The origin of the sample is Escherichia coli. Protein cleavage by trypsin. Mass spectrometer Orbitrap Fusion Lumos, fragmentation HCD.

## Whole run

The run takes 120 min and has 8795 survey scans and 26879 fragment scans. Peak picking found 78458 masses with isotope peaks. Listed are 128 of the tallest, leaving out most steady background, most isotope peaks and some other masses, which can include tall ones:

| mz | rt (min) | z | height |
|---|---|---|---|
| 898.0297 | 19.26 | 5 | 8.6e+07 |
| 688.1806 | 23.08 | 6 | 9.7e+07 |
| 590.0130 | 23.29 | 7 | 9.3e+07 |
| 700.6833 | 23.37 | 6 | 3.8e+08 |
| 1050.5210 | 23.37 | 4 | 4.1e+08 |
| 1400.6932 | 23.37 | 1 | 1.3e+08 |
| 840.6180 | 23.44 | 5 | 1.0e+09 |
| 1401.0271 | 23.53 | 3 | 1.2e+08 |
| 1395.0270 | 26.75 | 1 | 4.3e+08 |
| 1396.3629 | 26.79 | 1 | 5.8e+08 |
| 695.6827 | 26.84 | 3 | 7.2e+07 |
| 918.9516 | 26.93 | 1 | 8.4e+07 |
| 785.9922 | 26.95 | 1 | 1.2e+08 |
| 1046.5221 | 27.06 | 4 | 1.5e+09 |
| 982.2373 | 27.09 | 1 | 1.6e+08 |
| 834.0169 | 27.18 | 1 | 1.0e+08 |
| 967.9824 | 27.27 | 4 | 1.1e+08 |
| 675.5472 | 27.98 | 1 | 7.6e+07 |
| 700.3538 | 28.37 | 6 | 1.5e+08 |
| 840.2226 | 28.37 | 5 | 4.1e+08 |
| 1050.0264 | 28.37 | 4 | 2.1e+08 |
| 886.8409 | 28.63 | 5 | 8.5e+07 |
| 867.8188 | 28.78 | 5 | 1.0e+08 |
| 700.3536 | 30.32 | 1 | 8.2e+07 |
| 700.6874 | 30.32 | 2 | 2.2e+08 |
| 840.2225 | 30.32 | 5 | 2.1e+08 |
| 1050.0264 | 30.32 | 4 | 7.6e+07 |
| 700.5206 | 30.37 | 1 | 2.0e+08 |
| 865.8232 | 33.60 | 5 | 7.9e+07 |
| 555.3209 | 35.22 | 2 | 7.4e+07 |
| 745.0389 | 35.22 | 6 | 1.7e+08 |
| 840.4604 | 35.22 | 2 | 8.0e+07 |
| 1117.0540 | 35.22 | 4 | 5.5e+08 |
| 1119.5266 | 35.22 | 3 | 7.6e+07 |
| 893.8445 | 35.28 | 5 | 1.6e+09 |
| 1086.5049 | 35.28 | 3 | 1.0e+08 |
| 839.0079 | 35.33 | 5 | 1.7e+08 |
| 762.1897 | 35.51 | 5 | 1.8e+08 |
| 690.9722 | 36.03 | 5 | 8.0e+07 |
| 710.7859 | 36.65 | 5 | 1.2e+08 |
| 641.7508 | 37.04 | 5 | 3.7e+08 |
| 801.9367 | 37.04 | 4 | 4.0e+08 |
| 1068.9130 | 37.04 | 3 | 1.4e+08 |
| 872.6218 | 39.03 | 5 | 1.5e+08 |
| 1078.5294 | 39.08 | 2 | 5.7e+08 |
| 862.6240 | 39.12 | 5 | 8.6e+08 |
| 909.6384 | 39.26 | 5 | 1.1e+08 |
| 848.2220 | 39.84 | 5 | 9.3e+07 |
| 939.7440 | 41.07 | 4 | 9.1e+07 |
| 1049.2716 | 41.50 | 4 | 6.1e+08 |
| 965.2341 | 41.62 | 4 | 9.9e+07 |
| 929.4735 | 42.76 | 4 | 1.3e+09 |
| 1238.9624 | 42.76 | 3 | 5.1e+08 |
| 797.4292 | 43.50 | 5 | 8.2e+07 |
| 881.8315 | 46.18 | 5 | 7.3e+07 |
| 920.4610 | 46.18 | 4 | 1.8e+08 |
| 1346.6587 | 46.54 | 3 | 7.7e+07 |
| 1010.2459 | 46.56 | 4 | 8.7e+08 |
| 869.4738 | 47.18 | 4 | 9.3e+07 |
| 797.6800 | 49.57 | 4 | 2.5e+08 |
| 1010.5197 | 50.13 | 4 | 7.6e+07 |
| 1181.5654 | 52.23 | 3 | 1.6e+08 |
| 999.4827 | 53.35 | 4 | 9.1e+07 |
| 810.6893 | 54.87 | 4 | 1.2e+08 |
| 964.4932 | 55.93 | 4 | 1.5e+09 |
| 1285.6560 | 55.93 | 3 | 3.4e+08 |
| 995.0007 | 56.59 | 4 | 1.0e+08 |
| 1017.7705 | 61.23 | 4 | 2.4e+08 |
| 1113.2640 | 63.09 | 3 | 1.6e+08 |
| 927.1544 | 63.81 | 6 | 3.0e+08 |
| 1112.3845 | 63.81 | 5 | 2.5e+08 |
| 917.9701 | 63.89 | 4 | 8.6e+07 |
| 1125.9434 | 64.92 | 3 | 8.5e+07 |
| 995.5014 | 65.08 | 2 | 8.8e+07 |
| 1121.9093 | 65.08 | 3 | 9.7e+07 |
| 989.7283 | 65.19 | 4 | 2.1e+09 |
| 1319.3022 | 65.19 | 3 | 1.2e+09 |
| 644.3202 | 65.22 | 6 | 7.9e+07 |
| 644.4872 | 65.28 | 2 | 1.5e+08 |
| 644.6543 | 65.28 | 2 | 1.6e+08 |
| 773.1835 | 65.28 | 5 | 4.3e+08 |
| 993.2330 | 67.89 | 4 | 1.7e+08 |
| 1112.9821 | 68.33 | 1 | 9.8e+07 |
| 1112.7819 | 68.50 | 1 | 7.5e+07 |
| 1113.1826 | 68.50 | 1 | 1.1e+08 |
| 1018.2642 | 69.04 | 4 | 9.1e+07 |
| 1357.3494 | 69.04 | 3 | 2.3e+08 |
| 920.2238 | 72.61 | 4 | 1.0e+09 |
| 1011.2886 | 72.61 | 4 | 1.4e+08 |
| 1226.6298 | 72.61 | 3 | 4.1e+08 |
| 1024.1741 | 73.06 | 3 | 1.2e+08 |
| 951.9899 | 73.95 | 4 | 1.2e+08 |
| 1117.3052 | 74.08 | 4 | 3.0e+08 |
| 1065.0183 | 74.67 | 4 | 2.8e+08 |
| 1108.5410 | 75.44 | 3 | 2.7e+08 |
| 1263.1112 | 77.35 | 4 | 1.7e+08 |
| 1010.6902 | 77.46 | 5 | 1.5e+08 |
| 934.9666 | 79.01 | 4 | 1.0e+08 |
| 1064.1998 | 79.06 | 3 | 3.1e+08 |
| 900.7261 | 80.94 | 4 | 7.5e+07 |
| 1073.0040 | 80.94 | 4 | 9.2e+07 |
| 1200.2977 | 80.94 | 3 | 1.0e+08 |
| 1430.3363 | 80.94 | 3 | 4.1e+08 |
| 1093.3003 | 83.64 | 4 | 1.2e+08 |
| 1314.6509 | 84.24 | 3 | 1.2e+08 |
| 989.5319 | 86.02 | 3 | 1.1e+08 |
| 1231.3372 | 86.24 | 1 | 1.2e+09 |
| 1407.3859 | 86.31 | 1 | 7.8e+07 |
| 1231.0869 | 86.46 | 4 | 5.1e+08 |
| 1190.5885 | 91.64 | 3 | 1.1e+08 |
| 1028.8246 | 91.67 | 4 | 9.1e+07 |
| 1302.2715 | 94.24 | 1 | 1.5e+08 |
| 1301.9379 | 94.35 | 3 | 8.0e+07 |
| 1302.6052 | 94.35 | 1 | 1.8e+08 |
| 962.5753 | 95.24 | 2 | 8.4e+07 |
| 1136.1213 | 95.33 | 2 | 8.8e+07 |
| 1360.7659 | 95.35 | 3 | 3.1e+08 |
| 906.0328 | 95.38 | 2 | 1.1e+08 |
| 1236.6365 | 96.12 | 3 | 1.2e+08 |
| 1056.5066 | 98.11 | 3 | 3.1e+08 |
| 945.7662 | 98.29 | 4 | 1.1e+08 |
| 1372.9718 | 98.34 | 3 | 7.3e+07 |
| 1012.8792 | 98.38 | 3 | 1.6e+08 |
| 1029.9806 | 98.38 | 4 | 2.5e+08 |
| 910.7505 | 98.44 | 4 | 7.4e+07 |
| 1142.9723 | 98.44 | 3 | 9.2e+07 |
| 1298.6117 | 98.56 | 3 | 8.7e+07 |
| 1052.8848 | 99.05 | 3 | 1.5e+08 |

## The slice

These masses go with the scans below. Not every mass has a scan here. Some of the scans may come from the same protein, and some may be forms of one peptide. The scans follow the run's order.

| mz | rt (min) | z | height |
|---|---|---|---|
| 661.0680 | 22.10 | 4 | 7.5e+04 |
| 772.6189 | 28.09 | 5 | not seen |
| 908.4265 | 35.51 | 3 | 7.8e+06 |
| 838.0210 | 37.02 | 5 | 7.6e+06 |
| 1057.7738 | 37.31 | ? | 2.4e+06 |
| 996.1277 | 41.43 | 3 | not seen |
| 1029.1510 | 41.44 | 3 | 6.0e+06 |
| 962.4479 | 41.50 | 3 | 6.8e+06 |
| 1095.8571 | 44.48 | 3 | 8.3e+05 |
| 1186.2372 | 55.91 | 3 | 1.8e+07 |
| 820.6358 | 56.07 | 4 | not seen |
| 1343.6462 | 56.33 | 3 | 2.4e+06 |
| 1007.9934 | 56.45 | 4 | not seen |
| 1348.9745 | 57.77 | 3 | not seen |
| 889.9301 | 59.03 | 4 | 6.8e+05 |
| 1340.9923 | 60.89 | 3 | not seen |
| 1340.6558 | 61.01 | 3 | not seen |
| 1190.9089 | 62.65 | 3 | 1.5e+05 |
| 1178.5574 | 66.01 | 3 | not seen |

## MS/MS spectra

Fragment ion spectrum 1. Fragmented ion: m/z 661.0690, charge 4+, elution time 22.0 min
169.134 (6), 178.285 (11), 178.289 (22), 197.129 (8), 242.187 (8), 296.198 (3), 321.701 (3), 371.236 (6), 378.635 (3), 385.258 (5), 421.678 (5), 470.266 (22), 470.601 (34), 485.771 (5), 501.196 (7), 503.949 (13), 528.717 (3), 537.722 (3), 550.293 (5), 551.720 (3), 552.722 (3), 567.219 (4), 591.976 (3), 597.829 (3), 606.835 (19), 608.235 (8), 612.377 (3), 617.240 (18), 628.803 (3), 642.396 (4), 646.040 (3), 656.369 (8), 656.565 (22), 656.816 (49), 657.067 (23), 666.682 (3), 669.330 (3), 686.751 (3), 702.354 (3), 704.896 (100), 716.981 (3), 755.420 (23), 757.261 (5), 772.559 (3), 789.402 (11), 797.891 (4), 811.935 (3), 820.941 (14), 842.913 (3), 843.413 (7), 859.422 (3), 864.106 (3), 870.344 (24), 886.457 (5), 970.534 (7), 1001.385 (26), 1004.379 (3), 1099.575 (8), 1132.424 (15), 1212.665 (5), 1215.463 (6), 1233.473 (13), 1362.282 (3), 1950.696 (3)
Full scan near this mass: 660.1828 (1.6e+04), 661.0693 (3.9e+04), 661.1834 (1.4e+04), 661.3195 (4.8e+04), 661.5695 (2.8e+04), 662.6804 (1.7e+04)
Peak labels: int(PV-28) (169.134), int(PV) (197.129), y5^2 (321.701), y6^2 (371.236), y3 (385.258), y13^3 (470.266), y13^3 13C (470.601), y9^2 (485.771), b9^2 (501.196), y14^3 (503.949), y10^2 (550.293), y11-18^2 (597.829), y11^2 (606.835), b11-18^2 (608.235), b11^2 (617.240), y5 (642.396), y12^2 (656.369), parent-18^4 (656.565), parent-17^4 (656.816), parent-17^4 13C (657.067), y13^2 (704.896), y14^2 (755.420), b7 (757.261), y22^3 (789.402), y15-18^2 (811.935), y15^2 (820.941), b8 (870.344), y16^2 (886.457), y9 (970.534), b9 (1001.385), y10 (1099.575), b10 (1132.424), y11 (1212.665), b11-18 (1215.463), b11 (1233.473)
ID: DC(cam)GTHEGIMMTPVIEGGDVKEPLR
Assignment confidence: 99%
Other contenders: -

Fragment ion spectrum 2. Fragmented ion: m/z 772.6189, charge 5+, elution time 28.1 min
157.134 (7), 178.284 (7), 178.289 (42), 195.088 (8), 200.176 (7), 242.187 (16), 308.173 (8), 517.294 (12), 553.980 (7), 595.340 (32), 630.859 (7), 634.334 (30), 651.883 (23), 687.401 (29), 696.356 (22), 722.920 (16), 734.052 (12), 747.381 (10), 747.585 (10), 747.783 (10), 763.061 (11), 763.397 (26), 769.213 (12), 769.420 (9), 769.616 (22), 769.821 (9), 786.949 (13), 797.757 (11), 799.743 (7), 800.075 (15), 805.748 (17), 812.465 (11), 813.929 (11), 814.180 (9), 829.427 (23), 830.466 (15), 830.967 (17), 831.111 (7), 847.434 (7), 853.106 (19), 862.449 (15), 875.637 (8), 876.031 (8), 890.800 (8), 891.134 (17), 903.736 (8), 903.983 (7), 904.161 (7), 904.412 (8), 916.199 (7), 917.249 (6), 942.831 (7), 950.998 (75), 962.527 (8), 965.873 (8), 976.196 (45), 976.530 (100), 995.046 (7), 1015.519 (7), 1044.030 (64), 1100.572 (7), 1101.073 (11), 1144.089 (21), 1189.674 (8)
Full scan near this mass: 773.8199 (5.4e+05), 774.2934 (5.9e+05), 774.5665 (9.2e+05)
Peak labels: b2 (195.088), b3 (308.173), b10^2 (517.294), b17^3 (553.980), b12^2 (595.340), y18^3 (634.334), b13^2 (651.883), b14^2 (687.401), y20^3 (696.356), b15^2 (722.920), y21^3 (734.052), y22^3 (763.061), y22^3 13C (763.397), parent-17^5 (769.213), parent-17^5 13C (769.420), parent-17^5 13C2 (769.616), parent-17^5 13C3 (769.821), b16^2 (786.949), y23^3 (805.748), y24^3 (829.427), b17^2 (830.466), b17^2 13C (830.967), y25^3 (853.106), y26^3 (890.800), y26^3 13C (891.134), y28^3 (942.831), y18^2 (950.998), y19^2 (1015.519), y20^2 (1044.030), y21^2 (1100.572), y21^2 13C (1101.073), y22^2 (1144.089), b12 (1189.674)
ID: GHIINKGEAIGVIAAQSIGEPGTQLTMRTFHIGGAASR
Assignment confidence: 90%
Other contenders: -

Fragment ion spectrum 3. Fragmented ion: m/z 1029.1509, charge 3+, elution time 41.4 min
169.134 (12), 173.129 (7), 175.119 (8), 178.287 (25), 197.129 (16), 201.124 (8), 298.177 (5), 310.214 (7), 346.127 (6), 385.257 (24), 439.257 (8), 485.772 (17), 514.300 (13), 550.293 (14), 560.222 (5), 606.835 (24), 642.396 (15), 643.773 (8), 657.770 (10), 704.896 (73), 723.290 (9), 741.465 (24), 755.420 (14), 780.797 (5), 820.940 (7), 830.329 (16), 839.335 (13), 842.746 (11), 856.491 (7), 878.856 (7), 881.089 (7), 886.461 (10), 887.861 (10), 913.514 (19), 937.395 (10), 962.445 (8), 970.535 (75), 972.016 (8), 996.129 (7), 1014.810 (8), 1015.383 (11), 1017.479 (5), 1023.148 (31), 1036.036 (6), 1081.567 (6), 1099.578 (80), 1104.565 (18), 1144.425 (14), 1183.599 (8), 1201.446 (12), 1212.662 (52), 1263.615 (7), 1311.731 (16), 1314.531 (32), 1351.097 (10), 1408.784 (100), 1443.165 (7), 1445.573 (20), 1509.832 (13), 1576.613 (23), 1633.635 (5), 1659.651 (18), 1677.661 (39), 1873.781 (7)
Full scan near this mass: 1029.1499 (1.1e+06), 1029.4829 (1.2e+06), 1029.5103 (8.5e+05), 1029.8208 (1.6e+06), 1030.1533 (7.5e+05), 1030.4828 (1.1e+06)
Compared with scan 1, this peptide measures about 444.18 Da heavier. The peaks in common include that scan's y10, y10^2, y11, y11^2, y13^2, y14^2, y15^2 and y16^2. Shifted by that mass, divided by the ion's charge: scan 1's b7 to 1201.446 (b11 here), b8 to 1314.531 (b12 here), b9 to 1445.573 (b13 here), b9^2 to 723.290 (b13^2 here), b10 to 1576.613 (b14 here).
Peak labels: int(PV-28) (169.134), a2 (173.129), y1 (175.119), int(PV) (197.129), b2 (201.124), int(TPV) (298.177), int(PVI) (310.214), int(TED) (346.127), y3 (385.257), int(PVIE) (439.257), y9^2 (485.772), y4 (514.300), y10^2 (550.293), b5 (560.222), y11^2 (606.835), y5 (642.396), b12^2 (657.770), y13^2 (704.896), b13^2 (723.290), y6 (741.465), y14^2 (755.420), y15^2 (820.940), b15-18^2 (830.329), b15^2 (839.335), y7 (856.491), b16-18^2 (878.856), y16^2 (886.461), b16^2 (887.861), y8 (913.514), b17^2 (937.395), y26^3 (962.445), y9 (970.535), y27^3 (996.129), b9 (1015.383), parent-18^3 (1023.148), y19^2 (1036.036), y10-18 (1081.567), y10 (1099.578), y20^2 (1104.565), b10 (1144.425), y22^2 (1183.599), b11 (1201.446), y11 (1212.662), y23^2 (1263.615), y12 (1311.731), b12 (1314.531), b25^2 (1351.097), y13 (1408.784), y26^2 (1443.165), b13 (1445.573), y14 (1509.832), b14 (1576.613), b15-18 (1659.651), b15 (1677.661), b17 (1873.781)
ID: VTEDDC(cam)GTHEGIMMTPVIEGGDVKEPLR
Assignment confidence: 99%
Other contenders: -

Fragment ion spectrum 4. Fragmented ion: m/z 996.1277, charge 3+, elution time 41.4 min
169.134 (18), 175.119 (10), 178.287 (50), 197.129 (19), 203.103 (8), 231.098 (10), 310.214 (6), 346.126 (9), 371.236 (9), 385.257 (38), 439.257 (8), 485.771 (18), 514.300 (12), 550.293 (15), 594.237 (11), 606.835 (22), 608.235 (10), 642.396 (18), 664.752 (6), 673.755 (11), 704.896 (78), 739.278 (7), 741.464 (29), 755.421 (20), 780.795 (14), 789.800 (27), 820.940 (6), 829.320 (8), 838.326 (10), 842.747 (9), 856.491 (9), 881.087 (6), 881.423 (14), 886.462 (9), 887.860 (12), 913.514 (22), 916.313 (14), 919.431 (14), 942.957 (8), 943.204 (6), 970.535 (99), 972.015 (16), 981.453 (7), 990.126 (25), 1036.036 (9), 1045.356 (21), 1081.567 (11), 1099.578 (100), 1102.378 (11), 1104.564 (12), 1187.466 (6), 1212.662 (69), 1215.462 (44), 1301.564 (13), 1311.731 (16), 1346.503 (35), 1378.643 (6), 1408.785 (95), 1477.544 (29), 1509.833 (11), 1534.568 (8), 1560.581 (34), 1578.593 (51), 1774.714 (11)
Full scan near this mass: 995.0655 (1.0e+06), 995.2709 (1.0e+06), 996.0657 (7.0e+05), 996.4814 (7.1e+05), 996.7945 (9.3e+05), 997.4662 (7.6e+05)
Relative to scan 3, the neutral mass is about 99.07 Da lighter. Shared peaks include that scan's y13, y13^2, y14, y14^2, y15^2, y16^2, y19^2 and y20^2. Moved by the same mass, divided by the ion's charge: that scan's b9 to 916.313 (b8 here), b10 to 1045.356 (b9 here), b11 to 1102.378 (b10 here), b12 to 1215.462 (b11 here), b12^2 to 608.235 (b11^2 here).
Peak labels: int(PV-28) (169.134), y1 (175.119), int(PV) (197.129), a2 (203.103), b2 (231.098), int(PVI) (310.214), b3 (346.126), y6^2 (371.236), y3 (385.257), int(PVIE) (439.257), y9^2 (485.771), y4 (514.300), y10^2 (550.293), y11^2 (606.835), b11^2 (608.235), y5 (642.396), b12-18^2 (664.752), b12^2 (673.755), y13^2 (704.896), b13^2 (739.278), y6 (741.464), y14^2 (755.421), b14-18^2 (780.795), b14^2 (789.800), y15^2 (820.940), b15-18^2 (829.320), b15^2 (838.326), y7 (856.491), y24^3 (881.087), y24^3 13C (881.423), y16^2 (886.462), b16^2 (887.860), y8 (913.514), b8 (916.313), y25^3 (919.431), y9 (970.535), parent-18^3 (990.126), y19^2 (1036.036), b9 (1045.356), y10-18 (1081.567), y10 (1099.578), b10 (1102.378), y20^2 (1104.564), a11 (1187.466), y11 (1212.662), b11 (1215.462), b24^2 (1301.564), y12 (1311.731), b12 (1346.503), y25^2 (1378.643), y13 (1408.785), b13 (1477.544), y14 (1509.833), b14-18 (1560.581), b14 (1578.593), b16 (1774.714)
ID: TEDDC(cam)GTHEGIMMTPVIEGGDVKEPLR
Assignment confidence: 99%
Other contenders: -

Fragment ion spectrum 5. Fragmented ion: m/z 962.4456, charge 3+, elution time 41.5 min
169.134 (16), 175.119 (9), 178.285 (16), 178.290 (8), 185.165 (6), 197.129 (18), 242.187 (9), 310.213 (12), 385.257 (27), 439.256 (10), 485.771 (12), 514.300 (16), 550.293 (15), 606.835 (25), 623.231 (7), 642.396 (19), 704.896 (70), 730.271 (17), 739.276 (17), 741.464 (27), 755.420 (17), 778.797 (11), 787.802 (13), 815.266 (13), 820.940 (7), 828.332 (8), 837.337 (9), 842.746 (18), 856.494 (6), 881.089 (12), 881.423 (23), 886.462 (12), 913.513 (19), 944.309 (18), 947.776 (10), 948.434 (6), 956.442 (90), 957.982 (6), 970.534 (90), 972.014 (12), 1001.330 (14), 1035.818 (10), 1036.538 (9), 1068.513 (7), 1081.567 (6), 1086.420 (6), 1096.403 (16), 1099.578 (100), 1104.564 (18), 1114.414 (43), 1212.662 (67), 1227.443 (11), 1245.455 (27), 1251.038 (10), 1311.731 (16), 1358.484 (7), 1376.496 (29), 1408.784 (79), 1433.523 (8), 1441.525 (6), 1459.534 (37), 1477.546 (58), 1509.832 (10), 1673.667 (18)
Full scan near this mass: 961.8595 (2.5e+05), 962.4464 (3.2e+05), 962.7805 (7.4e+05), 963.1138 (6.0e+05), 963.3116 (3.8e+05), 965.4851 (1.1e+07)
Compared with scan 4, this peptide measures about 101.05 Da lighter. The peaks in common include scan 4's y13, y13^2, y14, y14^2, y15^2, y16^2, y20^2 and y24^3. Shifted by that mass: that scan's b8 to 815.266 (b7 here), b9 to 944.309 (b8 here), b10 to 1001.330 (b9 here), b11 to 1114.414 (b10 here), b12 to 1245.455 (b11 here).
Peak labels: int(PV-28) (169.134), y1 (175.119), int(PV) (197.129), int(PVI) (310.213), y3 (385.257), int(PVIE) (439.256), y9^2 (485.771), y4 (514.300), y10^2 (550.293), y11^2 (606.835), b11^2 (623.231), y5 (642.396), y13^2 (704.896), b13-18^2 (730.271), b13^2 (739.276), y6 (741.464), y14^2 (755.420), b14-18^2 (778.797), b14^2 (787.802), b7 (815.266), y15^2 (820.940), b15-18^2 (828.332), b15^2 (837.337), y23^3 (842.746), y7 (856.494), y24^3 (881.089), y24^3 13C (881.423), y16^2 (886.462), y8 (913.513), b8 (944.309), parent-18^3 (956.442), y9 (970.534), b9 (1001.330), y10-18 (1081.567), a10 (1086.420), b10-18 (1096.403), y10 (1099.578), y20^2 (1104.564), b10 (1114.414), y11 (1212.662), b11-18 (1227.443), b11 (1245.455), b23^2 (1251.038), y12 (1311.731), b12-18 (1358.484), b12 (1376.496), y13 (1408.784), b13-18 (1459.534), b13 (1477.546), y14 (1509.832), b15 (1673.667)
ID: EDDC(cam)GTHEGIMMTPVIEGGDVKEPLR
Assignment confidence: 99%
Other contenders: -

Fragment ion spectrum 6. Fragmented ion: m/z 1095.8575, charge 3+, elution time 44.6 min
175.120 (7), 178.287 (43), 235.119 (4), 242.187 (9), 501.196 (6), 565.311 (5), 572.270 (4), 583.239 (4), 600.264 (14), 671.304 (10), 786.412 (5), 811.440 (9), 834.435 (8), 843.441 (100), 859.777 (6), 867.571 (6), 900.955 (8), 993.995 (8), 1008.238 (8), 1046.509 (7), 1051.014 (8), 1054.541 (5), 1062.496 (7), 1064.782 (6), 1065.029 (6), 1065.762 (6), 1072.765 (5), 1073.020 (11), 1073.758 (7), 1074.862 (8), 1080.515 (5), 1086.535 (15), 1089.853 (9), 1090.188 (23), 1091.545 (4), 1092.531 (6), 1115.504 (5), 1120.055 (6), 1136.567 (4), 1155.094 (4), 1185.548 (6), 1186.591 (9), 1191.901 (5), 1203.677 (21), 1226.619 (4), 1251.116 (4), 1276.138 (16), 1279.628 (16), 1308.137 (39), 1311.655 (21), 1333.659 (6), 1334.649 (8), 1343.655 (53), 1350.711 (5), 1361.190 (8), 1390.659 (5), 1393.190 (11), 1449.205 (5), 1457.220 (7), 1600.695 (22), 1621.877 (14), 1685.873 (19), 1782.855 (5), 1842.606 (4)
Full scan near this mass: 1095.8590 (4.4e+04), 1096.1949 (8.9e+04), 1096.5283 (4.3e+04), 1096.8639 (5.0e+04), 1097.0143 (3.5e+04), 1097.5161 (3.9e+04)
Peak labels: y1 (175.120), int(PH) (235.119), b5 (501.196), y5 (565.311), a6 (572.270), b6-17 (583.239), b6 (600.264), b7 (671.304), y15-64^2 (811.440), y15-18^2 (834.435), y15^2 (843.441), y16^2 (900.955), y17^2 (993.995), y18^2 (1051.014), y19-64^2 (1054.541), y19^2 (1086.535), parent-18^3 (1089.853), parent-17^3 (1090.188), b13 (1185.548), y21^2 (1186.591), y11 (1203.677), y22^2 (1251.116), y24-64^2 (1276.138), y23^2 (1279.628), y24^2 (1308.137), y25-64^2 (1311.655), y25-18^2 (1334.649), y25^2 (1343.655), y12 (1350.711), y26-64^2 (1361.190), y26^2 (1393.190), y27^2 (1457.220), b16 (1600.695), y15-64 (1621.877), y15 (1685.873)
ID: GDGE(me)QVAGGETVANWDPHTM(ox)PVITEVSGFVR
Assignment confidence: 60%
Other contenders: GD(me)GEQVAGGETVANWDPHTM(ox)PVITEVSGFVR, probability 25%

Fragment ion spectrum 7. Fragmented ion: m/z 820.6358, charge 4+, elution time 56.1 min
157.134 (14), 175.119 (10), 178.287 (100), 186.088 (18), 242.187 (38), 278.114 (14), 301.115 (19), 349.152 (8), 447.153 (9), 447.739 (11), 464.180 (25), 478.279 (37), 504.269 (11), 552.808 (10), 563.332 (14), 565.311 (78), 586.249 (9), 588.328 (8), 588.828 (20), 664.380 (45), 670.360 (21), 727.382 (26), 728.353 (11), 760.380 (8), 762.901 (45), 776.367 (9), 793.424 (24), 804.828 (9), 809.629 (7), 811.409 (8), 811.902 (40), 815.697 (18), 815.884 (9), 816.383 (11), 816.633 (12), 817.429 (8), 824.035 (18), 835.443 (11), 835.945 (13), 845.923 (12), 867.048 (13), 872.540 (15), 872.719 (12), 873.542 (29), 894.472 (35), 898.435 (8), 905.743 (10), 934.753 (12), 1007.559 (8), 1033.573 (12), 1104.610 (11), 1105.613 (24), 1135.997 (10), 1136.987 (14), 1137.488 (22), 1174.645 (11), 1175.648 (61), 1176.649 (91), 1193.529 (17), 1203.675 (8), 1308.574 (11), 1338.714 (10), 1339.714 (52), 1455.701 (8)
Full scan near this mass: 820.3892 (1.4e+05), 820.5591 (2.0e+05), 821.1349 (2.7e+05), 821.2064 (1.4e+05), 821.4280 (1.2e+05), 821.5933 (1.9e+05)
Peak labels: y1 (175.119), int(AGG) (186.088), y8^2 (447.739), y4 (478.279), y5 (565.311), b6 (586.249), y6 (664.380), y7 (793.424), parent-17^4 (816.383), parent-17^4 13C (816.633), y15^2 (835.443), y15^2 13C (835.945), y8 (894.472), y9 (1007.559), b22^2 (1136.987), b22^2 13C (1137.488), b23^2 (1193.529), y11 (1203.675), b25^2 (1308.574)
ID: GDGEQVAGGETVANWDPHTMPVITEVSGFVR with an aluminium ion in place of three protons (+23.958 Da); the site is not settled
Assignment confidence: 40%
Other contenders: -

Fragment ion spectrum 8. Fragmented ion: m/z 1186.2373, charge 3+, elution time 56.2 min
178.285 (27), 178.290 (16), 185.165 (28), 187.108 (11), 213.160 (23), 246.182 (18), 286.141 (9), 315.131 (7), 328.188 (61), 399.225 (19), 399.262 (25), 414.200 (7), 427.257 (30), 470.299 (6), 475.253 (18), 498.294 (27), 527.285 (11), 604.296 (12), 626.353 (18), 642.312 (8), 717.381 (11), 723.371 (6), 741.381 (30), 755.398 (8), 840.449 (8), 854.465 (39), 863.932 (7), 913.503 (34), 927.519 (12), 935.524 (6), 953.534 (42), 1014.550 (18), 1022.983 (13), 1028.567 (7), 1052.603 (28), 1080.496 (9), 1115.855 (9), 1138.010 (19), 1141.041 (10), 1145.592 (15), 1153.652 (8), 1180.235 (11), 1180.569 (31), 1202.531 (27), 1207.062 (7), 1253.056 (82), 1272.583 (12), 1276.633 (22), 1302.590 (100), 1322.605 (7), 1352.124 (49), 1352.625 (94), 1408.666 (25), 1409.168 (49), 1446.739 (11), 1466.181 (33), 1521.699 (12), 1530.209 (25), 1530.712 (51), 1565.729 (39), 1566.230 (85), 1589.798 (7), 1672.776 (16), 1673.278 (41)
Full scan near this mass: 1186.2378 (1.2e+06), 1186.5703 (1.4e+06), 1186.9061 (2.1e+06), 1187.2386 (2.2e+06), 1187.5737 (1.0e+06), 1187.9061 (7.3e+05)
Peak labels: a2 (185.165), b2 (213.160), y2 (246.182), int(DVA) (286.141), int(AQD) (315.131), b3 (328.188), int(VIEG) (399.225), a4 (399.262), int(DVAQ) (414.200), b4 (427.257), a5 (470.299), y5 (475.253), b5 (498.294), y6 (604.296), b6 (626.353), y7 (717.381), b7-18 (723.371), b7 (741.381), b8 (854.465), y16^2 (863.932), y9 (913.503), b9-18 (935.524), b9 (953.534), y10 (1014.550), y19^2 (1022.983), b10 (1052.603), y20^2 (1080.496), y21^2 (1138.010), b21^2 (1141.041), y11 (1145.592), b11 (1153.652), parent-18^3 (1180.235), parent-17^3 (1180.569), y22^2 (1202.531), y23^2 (1253.056), y12 (1276.633), y24^2 (1302.590), b24^2 (1322.605), y25^2 (1352.124), y25^2 13C (1352.625), y26^2 (1408.666), y26^2 13C (1409.168), y14 (1446.739), y27^2 (1466.181), y28-17^2 (1521.699), y28^2 (1530.209), y28^2 13C (1530.712), y29^2 (1565.729), y29^2 13C (1566.230), y15 (1589.798), b15 (1672.776)
ID: LVDVAQDLVVTEDDC(cam)GTHE(me)GIMMTPVIEGGDVK
Assignment confidence: 90%
Other contenders: -

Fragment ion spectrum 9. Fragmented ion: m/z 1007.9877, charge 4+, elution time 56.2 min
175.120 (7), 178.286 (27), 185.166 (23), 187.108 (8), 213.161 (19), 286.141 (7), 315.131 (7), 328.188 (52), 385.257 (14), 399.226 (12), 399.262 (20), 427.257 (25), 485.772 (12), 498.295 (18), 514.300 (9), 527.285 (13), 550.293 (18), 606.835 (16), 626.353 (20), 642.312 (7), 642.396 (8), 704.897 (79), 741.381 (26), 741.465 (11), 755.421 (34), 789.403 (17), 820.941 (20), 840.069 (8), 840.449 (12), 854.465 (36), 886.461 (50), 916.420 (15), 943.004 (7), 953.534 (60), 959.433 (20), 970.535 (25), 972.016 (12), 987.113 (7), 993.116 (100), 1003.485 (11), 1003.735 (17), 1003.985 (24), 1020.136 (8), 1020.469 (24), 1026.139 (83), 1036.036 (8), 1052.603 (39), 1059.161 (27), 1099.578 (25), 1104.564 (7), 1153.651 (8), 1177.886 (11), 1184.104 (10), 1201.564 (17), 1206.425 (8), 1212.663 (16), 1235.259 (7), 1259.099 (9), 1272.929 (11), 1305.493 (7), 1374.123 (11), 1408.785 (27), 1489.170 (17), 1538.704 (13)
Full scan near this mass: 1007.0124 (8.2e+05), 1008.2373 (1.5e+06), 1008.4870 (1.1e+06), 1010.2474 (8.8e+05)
Relative to scan 3, the neutral mass is about 943.49 Da heavier. Recurring here: scan 3's y11^2, y13, y13^2, y14^2, y15^2, y16^2, y19^2 and y20^2.
Peak labels: y1 (175.120), a2 (185.166), b2 (213.161), int(DVA) (286.141), int(AQD) (315.131), b3 (328.188), y3 (385.257), int(VIEG) (399.226), a4 (399.262), b4 (427.257), y9^2 (485.772), b5 (498.295), y4 (514.300), y10^2 (550.293), y11^2 (606.835), b6 (626.353), y5 (642.396), y13^2 (704.897), b7 (741.381), y6 (741.465), y14^2 (755.421), y22^3 (789.403), y15^2 (820.941), b8 (854.465), y16^2 (886.461), y25^3 (916.420), y17^2 (943.004), b9 (953.534), y26^3 (959.433), y9 (970.535), y27^3 (993.116), parent-18^4 (1003.485), parent-17^4 (1003.735), parent-17^4 13C (1003.985), y28^3 (1026.139), y19^2 (1036.036), b10 (1052.603), y29^3 (1059.161), y10 (1099.578), y20^2 (1104.564), b11 (1153.651), y32^3 (1177.886), y33^3 (1201.564), y11 (1212.663), y23^2 (1259.099), y35^3 (1272.929), y25^2 (1374.123), y13 (1408.785), y27^2 (1489.170), y28^2 (1538.704)
ID: LVDVAQDLVVTEDDC(triox)GTHEGIMMTPVIEGGDVKEPLR
Assignment confidence: 85%
Other contenders: -

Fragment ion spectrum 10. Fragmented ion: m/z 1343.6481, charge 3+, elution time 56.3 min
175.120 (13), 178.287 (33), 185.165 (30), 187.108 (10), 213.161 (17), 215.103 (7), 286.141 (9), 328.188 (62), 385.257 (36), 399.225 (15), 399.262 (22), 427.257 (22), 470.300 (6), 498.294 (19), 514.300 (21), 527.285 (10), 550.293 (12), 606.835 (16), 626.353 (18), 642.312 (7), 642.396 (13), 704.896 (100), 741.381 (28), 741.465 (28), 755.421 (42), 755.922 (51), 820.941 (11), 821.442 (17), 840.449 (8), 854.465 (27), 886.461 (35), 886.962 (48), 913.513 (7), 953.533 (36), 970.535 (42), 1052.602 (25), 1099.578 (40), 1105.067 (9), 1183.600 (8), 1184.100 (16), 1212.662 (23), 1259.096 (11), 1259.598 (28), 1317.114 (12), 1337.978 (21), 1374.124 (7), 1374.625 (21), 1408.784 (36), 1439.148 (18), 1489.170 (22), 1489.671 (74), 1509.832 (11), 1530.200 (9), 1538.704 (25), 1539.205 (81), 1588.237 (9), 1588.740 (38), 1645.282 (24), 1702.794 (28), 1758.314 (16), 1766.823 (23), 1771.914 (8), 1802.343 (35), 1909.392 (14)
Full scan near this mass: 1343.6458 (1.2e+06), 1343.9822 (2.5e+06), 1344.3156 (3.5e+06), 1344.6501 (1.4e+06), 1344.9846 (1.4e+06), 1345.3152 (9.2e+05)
The same neutral mass as scan 9, in a different charge state and at about the same time. Shared peaks include scan 9's y13^2, y14^2, y15^2, y16^2, y23^2, y25^2, y27^2 and y28^2.
Peak labels: y1 (175.120), a2 (185.165), int(VD-28) (187.108), b2 (213.161), int(VD) (215.103), int(DVA) (286.141), b3 (328.188), y3 (385.257), int(VIEG) (399.225), a4 (399.262), b4 (427.257), a5 (470.300), b5 (498.294), y4 (514.300), y10^2 (550.293), y11^2 (606.835), b6 (626.353), y5 (642.396), y13^2 (704.896), b7 (741.381), y6 (741.465), y14^2 (755.421), y14^2 13C (755.922), y15^2 (820.941), y15^2 13C (821.442), b8 (854.465), y16^2 (886.461), y16^2 13C (886.962), y8 (913.513), b9 (953.533), y9 (970.535), b10 (1052.602), y10 (1099.578), y22^2 (1183.600), y22^2 13C (1184.100), y11 (1212.662), y23^2 (1259.096), y23^2 13C (1259.598), parent-17^3 (1337.978), y25^2 (1374.124), y25^2 13C (1374.625), y13 (1408.784), y27^2 (1489.170), y27^2 13C (1489.671), y14 (1509.832), b28^2 (1530.200), y28^2 (1538.704), y28^2 13C (1539.205), y29^2 (1588.237), b33^2 (1758.314), y16 (1771.914)
ID: LVDVAQDLVVTEDDC(triox)GTHEGIMMTPVIEGGDVKEPLR
Assignment confidence: 90%
Other contenders: -

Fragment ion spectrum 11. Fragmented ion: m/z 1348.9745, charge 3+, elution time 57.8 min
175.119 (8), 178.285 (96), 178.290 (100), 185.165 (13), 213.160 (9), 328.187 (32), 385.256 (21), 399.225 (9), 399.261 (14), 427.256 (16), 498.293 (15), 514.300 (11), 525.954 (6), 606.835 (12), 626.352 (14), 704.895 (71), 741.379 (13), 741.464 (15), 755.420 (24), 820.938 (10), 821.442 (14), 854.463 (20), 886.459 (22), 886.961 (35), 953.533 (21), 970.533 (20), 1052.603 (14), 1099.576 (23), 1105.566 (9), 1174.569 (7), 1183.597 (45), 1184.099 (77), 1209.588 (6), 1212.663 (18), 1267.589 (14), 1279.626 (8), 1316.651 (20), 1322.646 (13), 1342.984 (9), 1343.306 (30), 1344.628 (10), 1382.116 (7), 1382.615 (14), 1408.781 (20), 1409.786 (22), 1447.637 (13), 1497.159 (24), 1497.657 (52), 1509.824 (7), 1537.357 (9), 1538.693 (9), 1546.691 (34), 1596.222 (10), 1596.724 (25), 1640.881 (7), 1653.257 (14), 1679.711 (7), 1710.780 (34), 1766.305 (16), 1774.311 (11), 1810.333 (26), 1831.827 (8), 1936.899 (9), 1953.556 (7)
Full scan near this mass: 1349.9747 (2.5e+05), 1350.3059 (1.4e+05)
Relative to scan 10, this peptide measures about 15.98 Da heavier. The peaks in common include scan 10's y10, y11, y11^2, y13, y13^2, y14, y14^2 and y15^2. Shifted by that mass, divided by the ion's charge: scan 10's b33^2 to 1766.305, y25^2 to 1382.116, y27^2 to 1497.159, y28^2 to 1546.691, y29^2 to 1596.222.
Peak labels: y1 (175.119), a2 (185.165), b2 (213.160), b3 (328.187), y3 (385.256), int(VIEG) (399.225), a4 (399.261), b4 (427.256), b5 (498.293), y4 (514.300), y11^2 (606.835), b6 (626.352), y13^2 (704.895), b7 (741.379), y6 (741.464), y14^2 (755.420), y15^2 (820.938), y15^2 13C (821.442), b8 (854.463), b9 (953.533), y9 (970.533), b10 (1052.603), y10 (1099.576), y11 (1212.663), parent-18^3 (1342.984), parent-17^3 (1343.306), y25^2 (1382.116), y25^2 13C (1382.615), y13 (1408.781), y13 13C (1409.786), y27^2 (1497.159), y27^2 13C (1497.657), y14 (1509.824), y28^2 (1546.691), y29^2 (1596.222), y29^2 13C (1596.724), y15 (1640.881), b33^2 (1766.305), y32^2 (1774.311)
ID: LVDVAQDLVVTEDDC(triox)GTHEGIM(ox)MTPVIEGGDVKEPLR
Assignment confidence: 60%
Other contenders: LVDVAQDLVVTEDDC(triox)GTH(ox)EGIMMTPVIEGGDVKEPLR, probability 20%

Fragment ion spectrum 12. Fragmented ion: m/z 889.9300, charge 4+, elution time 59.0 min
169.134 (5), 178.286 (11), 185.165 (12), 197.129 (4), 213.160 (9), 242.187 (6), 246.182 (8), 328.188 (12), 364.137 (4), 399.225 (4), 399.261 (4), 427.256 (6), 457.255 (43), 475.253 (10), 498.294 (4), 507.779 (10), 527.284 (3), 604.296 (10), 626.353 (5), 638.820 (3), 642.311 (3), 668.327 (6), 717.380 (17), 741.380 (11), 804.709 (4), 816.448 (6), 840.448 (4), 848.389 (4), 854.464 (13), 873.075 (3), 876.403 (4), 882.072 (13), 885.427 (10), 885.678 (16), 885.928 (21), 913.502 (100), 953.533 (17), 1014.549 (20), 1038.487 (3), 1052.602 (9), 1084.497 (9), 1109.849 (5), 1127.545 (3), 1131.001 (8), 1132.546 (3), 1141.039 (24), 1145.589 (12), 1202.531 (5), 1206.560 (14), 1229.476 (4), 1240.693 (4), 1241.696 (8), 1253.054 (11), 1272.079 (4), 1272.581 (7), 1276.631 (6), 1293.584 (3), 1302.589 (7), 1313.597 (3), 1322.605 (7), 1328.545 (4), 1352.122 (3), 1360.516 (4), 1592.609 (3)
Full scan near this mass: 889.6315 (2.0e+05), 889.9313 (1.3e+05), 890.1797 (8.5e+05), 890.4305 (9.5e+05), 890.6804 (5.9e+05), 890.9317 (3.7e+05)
Same neutral mass as scan 8, at another charge, but 3 min later. A modification may sit on another residue here, which would move the fragments between the two sites. The peaks in common include that scan's y9, y10, y11, y12, y22^2, y23^2, y24^2 and y25^2.
Peak labels: int(PV-28) (169.134), a2 (185.165), int(PV) (197.129), b2 (213.160), y2 (246.182), b3 (328.188), int(MMT) (364.137), int(VIEG) (399.225), a4 (399.261), b4 (427.256), y9^2 (457.255), y5 (475.253), b5 (498.294), y10^2 (507.779), y6 (604.296), b6 (626.353), y12^2 (638.820), y7 (717.380), b7 (741.380), y8 (816.448), b8 (854.464), parent-18^4 (885.427), parent-17^4 (885.678), parent-17^4 13C (885.928), y9 (913.502), b9 (953.533), y10 (1014.549), b10 (1052.602), b20^2 (1084.497), y21^2 (1131.001), b21^2 (1141.039), y11 (1145.589), y22^2 (1202.531), b22^2 (1206.560), y23^2 (1253.054), b23^2 (1272.079), b23^2 13C (1272.581), y12 (1276.631), y24-18^2 (1293.584), y24^2 (1302.589), b24-18^2 (1313.597), b24^2 (1322.605), y25^2 (1352.122)
ID: LVDVAQDLVVTE(me)DDC(cam)GTHEGIMMTPVIEGGDVK
Assignment confidence: 75%
Other contenders: LVDVAQDLVVTEDDC(cam)GTHE(me)GIMMTPVIEGGDVK, probability 5%

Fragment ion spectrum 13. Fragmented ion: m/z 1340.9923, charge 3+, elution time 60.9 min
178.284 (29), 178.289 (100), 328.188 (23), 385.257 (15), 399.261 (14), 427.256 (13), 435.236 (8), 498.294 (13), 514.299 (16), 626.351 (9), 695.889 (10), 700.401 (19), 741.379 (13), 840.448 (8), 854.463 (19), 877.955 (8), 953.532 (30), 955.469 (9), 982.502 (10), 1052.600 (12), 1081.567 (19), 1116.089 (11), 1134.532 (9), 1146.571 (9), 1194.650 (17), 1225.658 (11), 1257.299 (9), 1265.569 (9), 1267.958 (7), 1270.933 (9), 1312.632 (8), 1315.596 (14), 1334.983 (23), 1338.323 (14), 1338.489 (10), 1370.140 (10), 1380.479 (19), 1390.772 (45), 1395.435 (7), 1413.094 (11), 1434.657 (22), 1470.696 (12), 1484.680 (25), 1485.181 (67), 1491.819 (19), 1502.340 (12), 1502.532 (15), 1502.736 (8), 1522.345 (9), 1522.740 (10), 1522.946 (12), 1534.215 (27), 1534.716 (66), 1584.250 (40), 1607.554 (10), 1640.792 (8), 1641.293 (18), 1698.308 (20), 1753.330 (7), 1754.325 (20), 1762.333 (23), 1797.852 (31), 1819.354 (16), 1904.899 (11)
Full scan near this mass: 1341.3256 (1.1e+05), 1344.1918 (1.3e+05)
Peak labels: -
ID: no peptide assigned

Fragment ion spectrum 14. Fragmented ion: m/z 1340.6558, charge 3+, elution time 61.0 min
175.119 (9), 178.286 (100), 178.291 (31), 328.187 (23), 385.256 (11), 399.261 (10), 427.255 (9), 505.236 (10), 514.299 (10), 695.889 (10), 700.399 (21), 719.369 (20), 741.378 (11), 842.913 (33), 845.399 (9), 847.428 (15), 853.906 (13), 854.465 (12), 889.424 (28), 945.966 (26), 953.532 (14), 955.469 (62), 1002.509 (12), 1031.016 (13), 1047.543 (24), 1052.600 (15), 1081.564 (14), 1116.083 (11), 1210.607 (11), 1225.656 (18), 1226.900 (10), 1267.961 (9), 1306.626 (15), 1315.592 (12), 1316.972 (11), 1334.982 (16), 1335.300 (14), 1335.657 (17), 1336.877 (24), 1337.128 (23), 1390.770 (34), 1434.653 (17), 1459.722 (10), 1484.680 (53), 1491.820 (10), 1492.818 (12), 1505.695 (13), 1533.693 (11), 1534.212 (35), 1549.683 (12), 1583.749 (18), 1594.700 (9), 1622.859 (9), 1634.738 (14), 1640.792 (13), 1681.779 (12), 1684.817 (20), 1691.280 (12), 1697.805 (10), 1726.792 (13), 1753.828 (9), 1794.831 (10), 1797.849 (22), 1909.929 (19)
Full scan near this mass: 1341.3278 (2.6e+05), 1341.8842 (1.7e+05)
Peak labels: y1 (175.119), b3 (328.187), y3 (385.256), a4 (399.261), b4 (427.255), y4 (514.299), y13^2 (695.889), b7 (741.378), b8 (854.465), b9 (953.532), b10 (1052.600), y10 (1081.564), b24^2 (1315.592), parent-17^3 (1334.982), y13 (1390.770), y27^2 (1484.680), y14 (1491.820), y14 13C (1492.818), y28^2 (1534.212), y29^2 (1583.749), y15 (1622.859), y31^2 (1697.805), b33^2 (1753.828)
ID: LVDVAQDLVVTEDDC(cam)GTHEGIMMTPVIEGGD(-h2o)VKEPLR
Assignment confidence: 25%
Other contenders: LVDVAQDLVVTEDDC(cam)GTHEGIMMTPVIE(-h2o)GGDVKEPLR, probability 15%

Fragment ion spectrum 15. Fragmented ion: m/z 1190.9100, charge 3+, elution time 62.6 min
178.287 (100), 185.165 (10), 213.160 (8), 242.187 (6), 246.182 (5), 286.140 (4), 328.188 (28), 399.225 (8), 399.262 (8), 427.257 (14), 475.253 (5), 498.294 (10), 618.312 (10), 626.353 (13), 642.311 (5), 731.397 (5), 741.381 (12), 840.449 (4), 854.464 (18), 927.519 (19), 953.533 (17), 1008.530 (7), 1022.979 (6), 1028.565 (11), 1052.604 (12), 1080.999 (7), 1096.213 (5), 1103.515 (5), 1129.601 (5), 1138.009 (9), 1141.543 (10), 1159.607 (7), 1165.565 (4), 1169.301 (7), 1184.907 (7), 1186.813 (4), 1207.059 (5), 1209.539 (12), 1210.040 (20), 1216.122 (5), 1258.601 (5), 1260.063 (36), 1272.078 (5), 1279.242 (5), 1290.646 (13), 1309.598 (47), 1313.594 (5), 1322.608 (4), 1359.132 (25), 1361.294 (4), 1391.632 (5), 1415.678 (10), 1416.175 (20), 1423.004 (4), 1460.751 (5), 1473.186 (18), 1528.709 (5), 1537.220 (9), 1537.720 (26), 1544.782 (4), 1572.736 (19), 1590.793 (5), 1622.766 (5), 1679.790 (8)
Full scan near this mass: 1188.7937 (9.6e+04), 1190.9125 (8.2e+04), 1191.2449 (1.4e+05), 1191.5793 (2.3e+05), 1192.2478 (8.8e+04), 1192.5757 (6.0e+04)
Relative to scan 8, this peptide measures about 14.02 Da heavier. Shared peaks include that scan's b8, b9, b10, b24^2, y2, y5, y19^2 and y21^2. Shifted by that mass: that scan's y6 to 618.312, y7 to 731.397, y9 to 927.519, y10 to 1028.565, y11 to 1159.607.
Peak labels: a2 (185.165), b2 (213.160), y2 (246.182), int(DVA) (286.140), b3 (328.188), a4 (399.262), b4 (427.257), y5 (475.253), b5 (498.294), y6 (618.312), b6 (626.353), y7 (731.397), b7 (741.381), b8 (854.464), y9 (927.519), b9 (953.533), y19^2 (1022.979), y10 (1028.565), b10 (1052.604), y21^2 (1138.009), y11 (1159.607), parent-18^3 (1184.907), y22^2 (1209.539), y22^2 13C (1210.040), y23^2 (1260.063), b23^2 (1272.078), y12 (1290.646), y24^2 (1309.598), b24-18^2 (1313.594), b24^2 (1322.608), y25^2 (1359.132), y26^2 (1415.678), y26^2 13C (1416.175), y14 (1460.751), y27^2 (1473.186), y28-17^2 (1528.709), y28^2 (1537.220), y28^2 13C (1537.720), y29^2 (1572.736), y31^2 (1679.790)
ID: LVDVAQDLVVTE(me)DDC(cam)GTHEGIMMTPVIE(me)GGDVK
Assignment confidence: 80%
Other contenders: -

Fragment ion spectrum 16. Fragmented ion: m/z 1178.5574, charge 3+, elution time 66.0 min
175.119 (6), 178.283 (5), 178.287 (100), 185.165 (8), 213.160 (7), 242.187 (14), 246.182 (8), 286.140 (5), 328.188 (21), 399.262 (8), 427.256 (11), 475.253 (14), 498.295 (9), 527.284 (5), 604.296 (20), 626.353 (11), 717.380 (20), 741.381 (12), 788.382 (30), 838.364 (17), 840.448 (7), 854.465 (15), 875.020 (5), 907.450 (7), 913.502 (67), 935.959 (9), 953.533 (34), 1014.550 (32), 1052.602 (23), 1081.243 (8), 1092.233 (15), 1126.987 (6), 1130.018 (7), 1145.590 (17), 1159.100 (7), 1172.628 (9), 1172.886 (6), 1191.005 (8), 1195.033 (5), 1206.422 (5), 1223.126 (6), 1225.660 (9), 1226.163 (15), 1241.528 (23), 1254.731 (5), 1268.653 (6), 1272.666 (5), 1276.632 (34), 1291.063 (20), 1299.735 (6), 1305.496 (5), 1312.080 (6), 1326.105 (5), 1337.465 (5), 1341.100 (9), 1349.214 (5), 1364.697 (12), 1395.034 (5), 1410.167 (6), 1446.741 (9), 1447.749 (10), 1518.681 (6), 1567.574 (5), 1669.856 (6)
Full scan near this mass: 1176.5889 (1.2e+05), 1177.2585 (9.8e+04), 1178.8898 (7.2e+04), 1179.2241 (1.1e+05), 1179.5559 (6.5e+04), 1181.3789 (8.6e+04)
Against scan 9, this peptide measures about 495.27 Da lighter. Recurring here: that scan's b3, b4, b5, b6, b7, b8, b9 and b10. Shifted by that mass, divided by the ion's charge: that scan's y9 to 475.253 (y5 here), y10 to 604.296 (y6 here), y11 to 717.380 (y7 here), y13 to 913.502 (y9 here), y27^2 to 1241.528 (y23^2 here).
Peak labels: a2 (185.165), b2 (213.160), y2 (246.182), int(DVA) (286.140), b3 (328.188), a4 (399.262), b4 (427.256), y5 (475.253), b5 (498.295), y6 (604.296), b6 (626.353), y7 (717.380), b7 (741.381), b8 (854.465), y17^2 (907.450), y9 (913.502), y18^2 (935.959), b9 (953.533), y10 (1014.550), b10 (1052.602), y11 (1145.590), parent-17^3 (1172.886), y22^2 (1191.005), b22^2 (1195.033), y23^2 (1241.528), y12 (1276.632), y24^2 (1291.063), y14 (1446.741), y14 13C (1447.749), y28^2 (1518.681)
ID: LVDVAQDLVVTEDDC(triox)GTHEGIMMTPVIEGGDVK
Assignment confidence: 85%
Other contenders: -

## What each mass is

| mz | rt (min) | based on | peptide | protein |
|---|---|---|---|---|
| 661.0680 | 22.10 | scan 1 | DC(cam)GTHEGIMMTPVIEGGDVKEPLR | rpoC |
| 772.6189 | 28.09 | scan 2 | GHIINKGEAIGVIAAQSIGEPGTQLTMRTFHIGGAASR | rpoC |
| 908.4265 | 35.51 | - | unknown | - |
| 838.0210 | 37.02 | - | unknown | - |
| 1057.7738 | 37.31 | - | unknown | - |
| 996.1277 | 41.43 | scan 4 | TEDDC(cam)GTHEGIMMTPVIEGGDVKEPLR | rpoC |
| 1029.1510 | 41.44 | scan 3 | VTEDDC(cam)GTHEGIMMTPVIEGGDVKEPLR | rpoC |
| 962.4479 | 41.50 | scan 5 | EDDC(cam)GTHEGIMMTPVIEGGDVKEPLR | rpoC |
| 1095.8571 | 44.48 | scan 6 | GDGE(me)QVAGGETVANWDPHTM(ox)PVITEVSGFVR (site uncertain) | rpoC |
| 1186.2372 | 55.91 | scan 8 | LVDVAQDLVVTEDDC(cam)GTHE(me)GIMMTPVIEGGDVK | rpoC |
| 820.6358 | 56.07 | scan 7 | GDGEQVAGGETVANWDPHTMPVITEVSGFVR and an aluminium ion in place of three protons (+23.958 Da), position not fixed by the fragments (only a guess) | rpoC, if the peptide is right |
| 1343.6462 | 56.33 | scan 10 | LVDVAQDLVVTEDDC(triox)GTHEGIMMTPVIEGGDVKEPLR | rpoC |
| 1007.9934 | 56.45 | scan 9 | LVDVAQDLVVTEDDC(triox)GTHEGIMMTPVIEGGDVKEPLR | rpoC |
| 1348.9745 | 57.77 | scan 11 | LVDVAQDLVVTEDDC(triox)GTHEGIM(ox)MTPVIEGGDVKEPLR (uncertain) | rpoC, if the peptide is right |
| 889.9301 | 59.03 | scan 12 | LVDVAQDLVVTE(me)DDC(cam)GTHEGIMMTPVIEGGDVK (uncertain) | rpoC, if the peptide is right |
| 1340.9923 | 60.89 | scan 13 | unknown | - |
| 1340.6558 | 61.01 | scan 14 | LVDVAQDLVVTEDDC(cam)GTHEGIMMTPVIEGGD(-h2o)VKEPLR (only a guess) | rpoC, if the peptide is right |
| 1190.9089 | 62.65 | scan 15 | LVDVAQDLVVTE(me)DDC(cam)GTHEGIMMTPVIE(me)GGDVK (uncertain) | rpoC, if the peptide is right |
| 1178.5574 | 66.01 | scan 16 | LVDVAQDLVVTEDDC(triox)GTHEGIMMTPVIEGGDVK | rpoC |

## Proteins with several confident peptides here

- Scans 1, 2, 3, 4, 5, 6, 8, 9, 10 and 16: 8 peptides of DNA-directed RNA polymerase subunit beta' (rpoC, P0A8T8). These scans cover residues 800-836, 906-943 and 1006-1036 of its 1407 residues. Scans 7, 11, 12, 14 and 15 may belong here too.